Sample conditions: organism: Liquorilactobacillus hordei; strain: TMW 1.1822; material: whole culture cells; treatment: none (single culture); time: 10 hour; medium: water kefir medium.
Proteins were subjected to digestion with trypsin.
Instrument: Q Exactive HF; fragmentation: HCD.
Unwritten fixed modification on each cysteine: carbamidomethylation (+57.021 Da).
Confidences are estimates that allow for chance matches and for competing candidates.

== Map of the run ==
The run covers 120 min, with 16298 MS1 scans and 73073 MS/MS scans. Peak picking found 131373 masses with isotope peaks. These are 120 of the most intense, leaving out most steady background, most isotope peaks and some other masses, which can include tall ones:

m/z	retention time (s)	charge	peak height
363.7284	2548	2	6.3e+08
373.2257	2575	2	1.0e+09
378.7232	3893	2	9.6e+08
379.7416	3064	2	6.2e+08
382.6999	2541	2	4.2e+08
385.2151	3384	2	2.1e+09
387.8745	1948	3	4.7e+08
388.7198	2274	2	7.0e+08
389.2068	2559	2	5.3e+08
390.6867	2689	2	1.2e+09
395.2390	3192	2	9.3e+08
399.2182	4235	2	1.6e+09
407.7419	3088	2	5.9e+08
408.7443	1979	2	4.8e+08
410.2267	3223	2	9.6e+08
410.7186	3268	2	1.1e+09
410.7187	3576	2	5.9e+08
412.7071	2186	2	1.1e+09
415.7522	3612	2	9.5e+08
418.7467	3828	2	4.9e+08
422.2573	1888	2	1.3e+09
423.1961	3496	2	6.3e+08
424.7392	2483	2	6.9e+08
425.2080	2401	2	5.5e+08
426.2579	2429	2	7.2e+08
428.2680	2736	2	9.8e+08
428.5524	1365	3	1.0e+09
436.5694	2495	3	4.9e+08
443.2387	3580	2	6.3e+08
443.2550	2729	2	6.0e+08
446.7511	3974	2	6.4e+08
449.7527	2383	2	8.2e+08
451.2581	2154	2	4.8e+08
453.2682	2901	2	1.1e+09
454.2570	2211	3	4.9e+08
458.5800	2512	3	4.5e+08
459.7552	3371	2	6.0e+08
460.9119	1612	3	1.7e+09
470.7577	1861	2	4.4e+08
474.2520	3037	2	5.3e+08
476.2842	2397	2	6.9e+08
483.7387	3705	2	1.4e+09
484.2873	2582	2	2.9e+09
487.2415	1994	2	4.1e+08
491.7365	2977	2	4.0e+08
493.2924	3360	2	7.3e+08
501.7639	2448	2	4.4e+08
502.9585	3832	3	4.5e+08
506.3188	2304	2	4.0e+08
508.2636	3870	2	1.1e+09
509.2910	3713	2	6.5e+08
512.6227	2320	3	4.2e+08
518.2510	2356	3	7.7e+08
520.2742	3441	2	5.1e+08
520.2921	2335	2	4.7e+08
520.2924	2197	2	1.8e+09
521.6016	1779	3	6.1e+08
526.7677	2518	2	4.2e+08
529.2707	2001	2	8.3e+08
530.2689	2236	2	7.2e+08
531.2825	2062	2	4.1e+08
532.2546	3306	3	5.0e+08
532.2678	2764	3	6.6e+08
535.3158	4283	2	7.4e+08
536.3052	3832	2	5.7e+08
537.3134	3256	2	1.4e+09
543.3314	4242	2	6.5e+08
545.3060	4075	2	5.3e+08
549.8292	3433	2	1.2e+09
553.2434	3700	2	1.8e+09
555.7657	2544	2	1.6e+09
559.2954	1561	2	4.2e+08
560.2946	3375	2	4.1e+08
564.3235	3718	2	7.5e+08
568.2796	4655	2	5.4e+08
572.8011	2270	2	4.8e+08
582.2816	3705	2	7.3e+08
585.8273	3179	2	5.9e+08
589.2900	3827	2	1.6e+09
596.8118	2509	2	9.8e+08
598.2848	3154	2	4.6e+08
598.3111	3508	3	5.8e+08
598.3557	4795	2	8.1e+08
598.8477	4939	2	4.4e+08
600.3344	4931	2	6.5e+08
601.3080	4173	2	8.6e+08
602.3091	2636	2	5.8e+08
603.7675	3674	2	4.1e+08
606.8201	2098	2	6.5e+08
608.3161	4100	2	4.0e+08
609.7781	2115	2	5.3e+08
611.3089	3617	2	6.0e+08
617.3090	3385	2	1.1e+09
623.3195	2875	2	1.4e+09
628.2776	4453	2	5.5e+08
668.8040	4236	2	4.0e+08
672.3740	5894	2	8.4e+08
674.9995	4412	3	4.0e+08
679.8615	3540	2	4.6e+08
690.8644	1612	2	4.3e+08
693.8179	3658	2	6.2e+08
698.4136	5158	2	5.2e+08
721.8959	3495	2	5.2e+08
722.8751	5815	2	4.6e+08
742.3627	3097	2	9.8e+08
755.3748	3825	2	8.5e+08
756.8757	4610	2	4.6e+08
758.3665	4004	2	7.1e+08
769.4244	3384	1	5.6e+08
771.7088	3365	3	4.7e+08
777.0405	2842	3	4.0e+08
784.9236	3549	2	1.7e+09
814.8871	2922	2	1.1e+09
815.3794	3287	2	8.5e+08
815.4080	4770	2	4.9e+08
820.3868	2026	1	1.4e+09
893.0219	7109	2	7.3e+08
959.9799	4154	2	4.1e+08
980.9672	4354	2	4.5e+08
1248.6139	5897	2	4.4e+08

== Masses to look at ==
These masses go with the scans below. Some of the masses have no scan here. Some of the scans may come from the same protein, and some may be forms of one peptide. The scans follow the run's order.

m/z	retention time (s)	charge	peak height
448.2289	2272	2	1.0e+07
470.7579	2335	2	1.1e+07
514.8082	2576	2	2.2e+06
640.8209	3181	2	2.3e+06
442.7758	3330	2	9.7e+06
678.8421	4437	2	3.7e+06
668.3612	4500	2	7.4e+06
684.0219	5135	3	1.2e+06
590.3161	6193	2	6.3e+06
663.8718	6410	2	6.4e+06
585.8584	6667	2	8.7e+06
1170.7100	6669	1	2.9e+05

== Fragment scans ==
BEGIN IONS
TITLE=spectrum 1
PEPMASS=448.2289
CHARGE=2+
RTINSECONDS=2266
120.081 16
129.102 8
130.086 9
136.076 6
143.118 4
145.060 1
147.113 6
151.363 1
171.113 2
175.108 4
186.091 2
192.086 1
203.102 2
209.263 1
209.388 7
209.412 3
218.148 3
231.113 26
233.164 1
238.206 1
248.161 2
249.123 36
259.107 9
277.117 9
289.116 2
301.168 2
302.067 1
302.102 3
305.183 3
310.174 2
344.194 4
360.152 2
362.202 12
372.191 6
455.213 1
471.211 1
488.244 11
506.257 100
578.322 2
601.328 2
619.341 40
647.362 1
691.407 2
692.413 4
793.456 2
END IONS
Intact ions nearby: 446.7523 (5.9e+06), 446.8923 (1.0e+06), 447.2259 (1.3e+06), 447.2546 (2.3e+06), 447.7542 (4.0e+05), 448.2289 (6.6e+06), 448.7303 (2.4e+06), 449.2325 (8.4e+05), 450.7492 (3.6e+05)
Putative IDs:
#1 EFLGSGSAK (99%)
Assigned peaks: 120.081 [imm(F)], 129.102 [y1-H2O], 130.086 [y1-NH3], 143.118 [internal LG-CO], 145.060 [internal GS], 147.113 [y1], 171.113 [internal LG], 218.148 [y2], 249.123 [a2], 259.107 [b2-H2O], 277.117 [b2], 289.116 [internal GSGS], 301.168 [y7-H2O^2], 305.183 [y3], 310.174 [y7^2], 344.194 [y4-H2O], 362.202 [y4], 372.191 [b3-H2O], 488.244 [y6-H2O], 506.257 [y6], 601.328 [y7-H2O], 619.341 [y7]

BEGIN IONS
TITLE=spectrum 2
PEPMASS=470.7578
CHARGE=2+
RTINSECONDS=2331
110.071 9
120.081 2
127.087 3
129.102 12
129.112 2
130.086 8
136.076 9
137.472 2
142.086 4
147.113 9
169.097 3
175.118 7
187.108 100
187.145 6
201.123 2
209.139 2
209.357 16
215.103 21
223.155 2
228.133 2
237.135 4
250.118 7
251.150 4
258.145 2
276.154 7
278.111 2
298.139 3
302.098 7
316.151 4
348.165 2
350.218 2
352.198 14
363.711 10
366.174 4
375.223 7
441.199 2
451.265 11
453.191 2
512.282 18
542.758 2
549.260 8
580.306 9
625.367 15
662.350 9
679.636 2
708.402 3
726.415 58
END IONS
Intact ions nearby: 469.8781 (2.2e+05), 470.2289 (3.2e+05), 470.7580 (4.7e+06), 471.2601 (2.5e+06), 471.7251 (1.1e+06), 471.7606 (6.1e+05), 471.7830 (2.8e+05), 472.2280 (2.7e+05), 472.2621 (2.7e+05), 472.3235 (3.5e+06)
Putative IDs:
#1 DVTLHVEK (99%)
Assigned peaks: 110.071 [imm(H)], 129.102 [y1-H2O], 130.086 [y1-NH3], 147.113 [y1], 187.108 [a2], 201.123 [internal VT], 209.139 [internal HV-CO], 215.103 [b2], 223.155 [internal LH-CO], 237.135 [internal HV], 251.150 [internal LH], 258.145 [y2-H2O], 276.154 [y2], 298.139 [b3-H2O], 316.151 [b3], 348.165 [internal HVE-H2O], 350.218 [internal LHV], 352.198 [internal TLH], 363.711 [y6^2], 366.174 [internal HVE], 375.223 [y3], 451.265 [internal VTLH], 512.282 [y4], 625.367 [y5], 708.402 [y6-H2O], 726.415 [y6]

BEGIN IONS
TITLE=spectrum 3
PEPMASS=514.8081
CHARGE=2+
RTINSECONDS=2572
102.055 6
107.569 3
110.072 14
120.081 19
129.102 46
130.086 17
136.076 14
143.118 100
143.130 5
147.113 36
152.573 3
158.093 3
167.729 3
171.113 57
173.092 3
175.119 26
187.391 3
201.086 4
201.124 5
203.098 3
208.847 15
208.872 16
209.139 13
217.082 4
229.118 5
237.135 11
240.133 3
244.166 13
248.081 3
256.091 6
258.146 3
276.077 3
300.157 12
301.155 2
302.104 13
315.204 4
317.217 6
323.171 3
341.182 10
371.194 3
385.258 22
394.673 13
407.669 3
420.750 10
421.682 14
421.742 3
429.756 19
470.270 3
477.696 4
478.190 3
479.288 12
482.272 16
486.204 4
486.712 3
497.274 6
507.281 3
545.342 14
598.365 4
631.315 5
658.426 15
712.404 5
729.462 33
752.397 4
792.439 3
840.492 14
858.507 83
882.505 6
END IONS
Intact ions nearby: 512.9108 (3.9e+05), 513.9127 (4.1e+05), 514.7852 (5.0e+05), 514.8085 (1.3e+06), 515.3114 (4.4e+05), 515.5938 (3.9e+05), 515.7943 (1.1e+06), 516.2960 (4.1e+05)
Putative IDs:
#1 AVEAIRLEK (99%)
Assigned peaks: 102.055 [imm(E)], 129.102 [y1-H2O], 130.086 [y1-NH3], 143.118 [a2], 147.113 [y1], 171.113 [b2], 173.092 [internal EA-CO], 201.086 [internal EA], 201.124 [internal VE-CO], 229.118 [internal VE], 258.146 [y2-H2O], 300.157 [b3], 371.194 [b4], 420.750 [y7-H2O^2], 429.756 [y7^2], 470.270 [internal EAIR], 479.288 [y8^2], 545.342 [y4], 658.426 [y5], 729.462 [y6], 840.492 [y7-H2O], 858.507 [y7], 882.505 [b8]

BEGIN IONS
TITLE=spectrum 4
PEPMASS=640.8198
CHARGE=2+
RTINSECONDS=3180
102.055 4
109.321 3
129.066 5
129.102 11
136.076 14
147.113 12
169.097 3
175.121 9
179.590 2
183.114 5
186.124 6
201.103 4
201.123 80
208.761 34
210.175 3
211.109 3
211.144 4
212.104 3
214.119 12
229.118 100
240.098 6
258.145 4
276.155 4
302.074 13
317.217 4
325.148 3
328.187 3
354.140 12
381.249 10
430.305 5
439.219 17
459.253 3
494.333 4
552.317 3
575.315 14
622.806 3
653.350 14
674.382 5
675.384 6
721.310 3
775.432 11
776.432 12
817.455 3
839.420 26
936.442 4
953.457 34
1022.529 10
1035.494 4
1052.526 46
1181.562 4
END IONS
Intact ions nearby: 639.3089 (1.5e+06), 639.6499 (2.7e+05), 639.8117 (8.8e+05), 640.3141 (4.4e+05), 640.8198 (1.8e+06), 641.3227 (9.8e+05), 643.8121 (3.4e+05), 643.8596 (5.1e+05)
Putative IDs:
#1 VEVNGETLYEK (99%)
Assigned peaks: 102.055 [imm(E)], 129.102 [y1-H2O], 136.076 [imm(Y)], 147.113 [y1], 186.124 [internal VN-CO], 201.123 [a2], 211.109 [b2-H2O], 214.119 [internal VN], 229.118 [b2], 258.145 [y2-H2O], 276.155 [y2], 328.187 [b3], 439.219 [y3], 653.350 [y5], 839.420 [y7], 953.457 [y8], 1035.494 [y9-NH3], 1052.526 [y9], 1181.562 [y10]

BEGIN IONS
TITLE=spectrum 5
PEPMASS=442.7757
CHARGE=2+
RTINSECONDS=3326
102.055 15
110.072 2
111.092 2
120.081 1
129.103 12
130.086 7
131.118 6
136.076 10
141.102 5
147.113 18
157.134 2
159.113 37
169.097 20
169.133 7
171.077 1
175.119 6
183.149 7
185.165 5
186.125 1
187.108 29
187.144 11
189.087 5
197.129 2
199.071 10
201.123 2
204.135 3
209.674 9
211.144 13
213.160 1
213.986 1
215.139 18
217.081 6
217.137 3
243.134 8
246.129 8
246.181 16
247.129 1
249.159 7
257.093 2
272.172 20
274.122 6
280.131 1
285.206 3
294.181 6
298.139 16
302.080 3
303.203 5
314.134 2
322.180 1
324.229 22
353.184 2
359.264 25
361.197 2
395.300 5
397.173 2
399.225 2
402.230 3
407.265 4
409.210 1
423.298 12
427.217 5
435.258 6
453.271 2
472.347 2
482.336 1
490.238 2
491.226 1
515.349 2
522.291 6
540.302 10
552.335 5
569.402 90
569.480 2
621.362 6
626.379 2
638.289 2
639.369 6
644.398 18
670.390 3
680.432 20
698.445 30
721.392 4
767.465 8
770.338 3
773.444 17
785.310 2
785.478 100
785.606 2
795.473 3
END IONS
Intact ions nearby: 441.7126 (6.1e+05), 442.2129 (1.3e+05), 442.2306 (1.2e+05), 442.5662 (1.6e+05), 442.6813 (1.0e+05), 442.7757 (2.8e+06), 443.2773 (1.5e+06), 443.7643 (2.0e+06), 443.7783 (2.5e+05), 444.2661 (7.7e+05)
Putative IDs:
#1 VSEPILVK (99%)
Assigned peaks: 102.055 [imm(E)], 129.103 [y1-H2O], 130.086 [y1-NH3], 147.113 [y1], 159.113 [a2], 169.097 [b2-H2O], 183.149 [internal PI-CO], 185.165 [internal LV-CO], 187.108 [b2], 189.087 [internal SE-CO], 199.071 [internal SE-H2O], 211.144 [internal PI], 213.160 [internal LV], 217.081 [internal SE], 246.181 [y2], 285.206 [y5^2], 298.139 [b3-H2O], 314.134 [internal SEP], 324.229 [internal PIL], 359.264 [y3], 423.298 [internal PILV], 427.217 [internal SEPI], 453.271 [internal EPIL], 472.347 [y4], 569.402 [y5], 621.362 [b6-H2O], 639.369 [b6], 680.432 [y6-H2O], 698.445 [y6], 767.465 [y7-H2O], 785.478 [y7]

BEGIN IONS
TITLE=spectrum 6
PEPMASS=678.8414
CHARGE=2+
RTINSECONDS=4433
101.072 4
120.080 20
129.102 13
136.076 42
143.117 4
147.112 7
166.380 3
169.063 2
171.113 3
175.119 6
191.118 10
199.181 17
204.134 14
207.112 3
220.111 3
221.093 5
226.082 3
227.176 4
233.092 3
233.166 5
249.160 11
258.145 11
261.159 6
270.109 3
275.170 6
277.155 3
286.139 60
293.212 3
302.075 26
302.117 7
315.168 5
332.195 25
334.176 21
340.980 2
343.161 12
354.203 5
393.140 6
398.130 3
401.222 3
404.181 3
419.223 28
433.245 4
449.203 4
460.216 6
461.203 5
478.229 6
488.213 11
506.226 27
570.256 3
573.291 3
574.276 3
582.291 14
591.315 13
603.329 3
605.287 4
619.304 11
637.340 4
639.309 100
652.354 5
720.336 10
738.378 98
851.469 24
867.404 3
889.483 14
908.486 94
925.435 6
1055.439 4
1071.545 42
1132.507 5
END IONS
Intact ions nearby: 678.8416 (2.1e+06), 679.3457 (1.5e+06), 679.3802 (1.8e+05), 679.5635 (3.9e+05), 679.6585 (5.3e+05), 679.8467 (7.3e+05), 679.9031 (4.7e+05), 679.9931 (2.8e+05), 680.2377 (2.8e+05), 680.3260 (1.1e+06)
Putative IDs:
#1 GDIYGIVGYSGAGK (99%)
Assigned peaks: 129.102 [y1-H2O], 136.076 [imm(Y)], 143.117 [internal GI-CO], 147.112 [y1], 171.113 [internal GI], 204.134 [y2], 221.093 [internal YG], 249.160 [internal IY-CO], 258.145 [a3], 275.170 [y3], 277.155 [internal IY], 286.139 [b3], 315.168 [y4-NH3], 332.195 [y4], 334.176 [internal IYG], 401.222 [y5-H2O], 419.223 [y5], 433.245 [internal YGIV], 449.203 [b4], 478.229 [a5], 488.213 [b5-H2O], 506.226 [b5], 582.291 [y6], 591.315 [a6], 619.304 [b6], 639.309 [y7], 738.378 [y8], 851.469 [y9], 908.486 [y10], 1071.545 [y11]

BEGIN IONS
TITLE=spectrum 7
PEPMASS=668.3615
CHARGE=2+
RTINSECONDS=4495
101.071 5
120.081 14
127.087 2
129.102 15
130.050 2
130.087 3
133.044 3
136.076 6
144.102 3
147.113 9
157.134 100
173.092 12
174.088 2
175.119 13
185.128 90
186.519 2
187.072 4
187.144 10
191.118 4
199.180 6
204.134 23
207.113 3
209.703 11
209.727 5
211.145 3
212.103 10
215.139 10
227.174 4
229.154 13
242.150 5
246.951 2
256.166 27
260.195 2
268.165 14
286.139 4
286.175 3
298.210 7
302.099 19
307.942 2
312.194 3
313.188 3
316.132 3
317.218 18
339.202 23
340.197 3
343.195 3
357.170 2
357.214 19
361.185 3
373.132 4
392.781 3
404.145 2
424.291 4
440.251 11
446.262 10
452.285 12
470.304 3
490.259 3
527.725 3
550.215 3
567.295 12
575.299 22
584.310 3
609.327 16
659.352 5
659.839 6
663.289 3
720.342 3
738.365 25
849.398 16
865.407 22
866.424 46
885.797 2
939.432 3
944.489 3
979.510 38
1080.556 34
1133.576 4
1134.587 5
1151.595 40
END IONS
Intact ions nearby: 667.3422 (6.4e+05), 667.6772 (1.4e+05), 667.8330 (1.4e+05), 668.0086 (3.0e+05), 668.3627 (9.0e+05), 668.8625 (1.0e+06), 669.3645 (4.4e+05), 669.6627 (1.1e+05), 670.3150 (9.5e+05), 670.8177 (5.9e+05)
Putative IDs:
#1 ALATLQEYELGK (99%)
Assigned peaks: 101.071 [imm(Q)], 129.102 [y1-H2O], 130.087 [y1-NH3], 136.076 [imm(Y)], 147.113 [y1], 157.134 [a2], 173.092 [internal AT], 185.128 [b2], 187.144 [internal TL-CO], 204.134 [y2], 215.139 [internal TL], 242.150 [internal LQ], 256.166 [b3], 268.165 [internal LAT-H2O], 286.175 [internal LAT], 317.218 [y3], 339.202 [b4-H2O], 343.195 [internal TLQ], 357.214 [b4], 446.262 [y4], 452.285 [b5-H2O], 490.259 [y8^2], 550.215 [internal QEYE], 567.295 [y10-H2O^2], 609.327 [y5], 659.352 [precursor-H2O^2], 738.365 [y6], 849.398 [y7-NH3], 866.424 [y7], 979.510 [y8], 1080.556 [y9], 1133.576 [y10-H2O], 1134.587 [y10-H2O iso1], 1151.595 [y10]

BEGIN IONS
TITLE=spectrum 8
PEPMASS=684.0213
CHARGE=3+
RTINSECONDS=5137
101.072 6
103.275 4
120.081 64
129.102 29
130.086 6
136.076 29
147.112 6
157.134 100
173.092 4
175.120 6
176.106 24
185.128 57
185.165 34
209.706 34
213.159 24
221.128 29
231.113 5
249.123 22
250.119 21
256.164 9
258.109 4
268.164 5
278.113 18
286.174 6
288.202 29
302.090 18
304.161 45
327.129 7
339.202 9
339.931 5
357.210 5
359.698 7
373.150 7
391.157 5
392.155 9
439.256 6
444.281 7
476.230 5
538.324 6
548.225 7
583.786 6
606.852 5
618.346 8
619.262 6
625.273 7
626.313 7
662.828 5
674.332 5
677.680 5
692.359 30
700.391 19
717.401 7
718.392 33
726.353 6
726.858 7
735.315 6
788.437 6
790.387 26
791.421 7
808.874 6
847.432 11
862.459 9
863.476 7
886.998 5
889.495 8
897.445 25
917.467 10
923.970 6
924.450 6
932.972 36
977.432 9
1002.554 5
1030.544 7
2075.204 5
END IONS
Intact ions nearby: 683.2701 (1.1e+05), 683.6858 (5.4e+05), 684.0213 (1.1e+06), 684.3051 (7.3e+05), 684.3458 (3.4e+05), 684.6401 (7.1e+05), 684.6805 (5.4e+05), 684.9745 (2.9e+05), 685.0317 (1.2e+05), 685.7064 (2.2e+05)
Putative IDs:
#1 ALATLQEYELGKLAEDER at M+1 (99%)
Assigned peaks: 101.072 [imm(Q)], 136.076 [imm(Y)], 157.134 [a2], 175.120 [y1], 185.128 [b2], 256.164 [b3], 268.164 [internal LAT-H2O], 286.174 [internal LAT], 304.161 [y2], 339.202 [b4-H2O], 357.210 [b4], 548.225 [y4], 619.262 [y5], 677.680 [precursor-H2O^3], 726.353 [y12^2], 726.858 [y12^2 iso1], 790.387 [y13^2], 897.445 [y15^2], 917.467 [y8], 923.970 [y16-H2O^2], 924.450 [y16-NH3^2], 932.972 [y16^2], 1030.544 [y9]

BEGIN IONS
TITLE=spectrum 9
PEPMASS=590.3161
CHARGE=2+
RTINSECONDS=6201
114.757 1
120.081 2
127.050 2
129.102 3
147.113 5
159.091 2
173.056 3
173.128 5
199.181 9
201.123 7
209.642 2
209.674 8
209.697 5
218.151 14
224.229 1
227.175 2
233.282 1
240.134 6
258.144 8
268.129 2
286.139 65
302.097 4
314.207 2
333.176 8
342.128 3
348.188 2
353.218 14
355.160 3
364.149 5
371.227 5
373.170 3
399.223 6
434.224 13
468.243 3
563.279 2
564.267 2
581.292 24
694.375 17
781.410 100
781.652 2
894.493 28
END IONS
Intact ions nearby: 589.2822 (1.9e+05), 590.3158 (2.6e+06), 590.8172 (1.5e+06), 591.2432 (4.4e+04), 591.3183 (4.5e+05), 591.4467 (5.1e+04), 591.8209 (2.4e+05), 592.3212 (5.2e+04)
Putative IDs:
#1 GDLISIFTDAK (99%)
Assigned peaks: 120.081 [imm(F)], 129.102 [y1-H2O], 147.113 [y1], 173.056 [b2], 199.181 [internal LI-CO], 201.123 [y2-NH3], 218.151 [y2], 227.175 [internal LI], 258.144 [a3], 268.129 [b3-H2O], 286.139 [b3], 314.207 [internal LIS], 333.176 [y3], 364.149 [internal FTD], 371.227 [a4], 399.223 [b4], 434.224 [y4], 468.243 [b5-H2O], 563.279 [y5-H2O], 564.267 [y5-NH3], 581.292 [y5], 694.375 [y6], 781.410 [y7], 894.493 [y8]

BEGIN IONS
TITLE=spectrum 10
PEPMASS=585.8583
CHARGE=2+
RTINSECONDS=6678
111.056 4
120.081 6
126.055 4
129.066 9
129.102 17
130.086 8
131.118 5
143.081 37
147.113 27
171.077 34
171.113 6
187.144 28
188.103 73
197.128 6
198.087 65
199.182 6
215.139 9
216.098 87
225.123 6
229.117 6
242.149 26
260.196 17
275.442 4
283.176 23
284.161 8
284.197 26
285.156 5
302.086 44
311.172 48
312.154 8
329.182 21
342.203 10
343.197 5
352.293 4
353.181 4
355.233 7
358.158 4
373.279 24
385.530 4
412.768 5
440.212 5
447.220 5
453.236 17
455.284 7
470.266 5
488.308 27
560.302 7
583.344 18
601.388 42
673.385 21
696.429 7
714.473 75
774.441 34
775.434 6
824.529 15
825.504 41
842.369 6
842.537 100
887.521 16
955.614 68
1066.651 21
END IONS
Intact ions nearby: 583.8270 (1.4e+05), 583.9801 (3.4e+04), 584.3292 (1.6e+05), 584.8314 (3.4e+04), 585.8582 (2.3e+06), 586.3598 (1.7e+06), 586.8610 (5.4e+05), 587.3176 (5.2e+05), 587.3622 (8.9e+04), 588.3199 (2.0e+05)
Putative IDs:
#1 NTIQILDLLK (99%)
Assigned peaks: 129.102 [y1-H2O], 130.086 [y1-NH3], 147.113 [y1], 187.144 [internal TI-CO], 188.103 [a2], 197.128 [internal TI-H2O], 198.087 [b2-H2O], 215.139 [internal TI], 216.098 [b2], 229.117 [internal LD], 242.149 [internal IQ], 260.196 [y2], 311.172 [b3-H2O], 312.154 [b3-NH3], 329.182 [b3], 342.203 [internal ILD], 343.197 [internal TIQ], 355.233 [internal IQI], 373.279 [y3], 412.768 [y7-H2O^2], 440.212 [b4-NH3], 455.284 [internal ILDL], 488.308 [y4], 601.388 [y5], 714.473 [y6], 824.529 [y7-H2O], 825.504 [y7-NH3], 842.537 [y7], 955.614 [y8]

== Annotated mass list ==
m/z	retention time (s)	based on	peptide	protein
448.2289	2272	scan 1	EFLGSGSAK	Methionine ABC transporter ATP-binding protein (A0A3Q8CCQ4)
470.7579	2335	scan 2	DVTLHVEK	Methionine ABC transporter ATP-binding protein (A0A3Q8CCQ4)
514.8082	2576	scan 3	AVEAIRLEK	Methionine ABC transporter ATP-binding protein (A0A3Q8CCQ4)
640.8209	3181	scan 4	VEVNGETLYEK	Methionine ABC transporter ATP-binding protein (A0A3Q8CCQ4)
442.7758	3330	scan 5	VSEPILVK	Methionine ABC transporter ATP-binding protein (A0A3Q8CCQ4)
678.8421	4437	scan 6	GDIYGIVGYSGAGK	Methionine ABC transporter ATP-binding protein (A0A3Q8CCQ4)
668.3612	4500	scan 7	ALATLQEYELGK	Methionine ABC transporter ATP-binding protein (A0A3Q8CCQ4)
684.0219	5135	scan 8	ALATLQEYELGKLAEDER at M+1	Methionine ABC transporter ATP-binding protein (A0A3Q8CCQ4)
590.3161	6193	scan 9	GDLISIFTDAK	Methionine ABC transporter ATP-binding protein (A0A3Q8CCQ4)
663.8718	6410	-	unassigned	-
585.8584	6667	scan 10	NTIQILDLLK	Methionine ABC transporter ATP-binding protein (A0A3Q8CCQ4)
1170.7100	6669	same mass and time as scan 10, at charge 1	NTIQILDLLK	Methionine ABC transporter ATP-binding protein (A0A3Q8CCQ4)

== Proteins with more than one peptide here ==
- Scans 1, 2, 3, 4, 5, 6, 7, 8, 9 and 10: 10 peptides of Methionine ABC transporter ATP-binding protein (BSQ49_03690, A0A3Q8CCQ4, Liquorilactobacillus hordei). These scans cover residues 2-10, 27-48, 66-76, 187-196, 235-245, 251-277 and 288-295 of its 359 residues.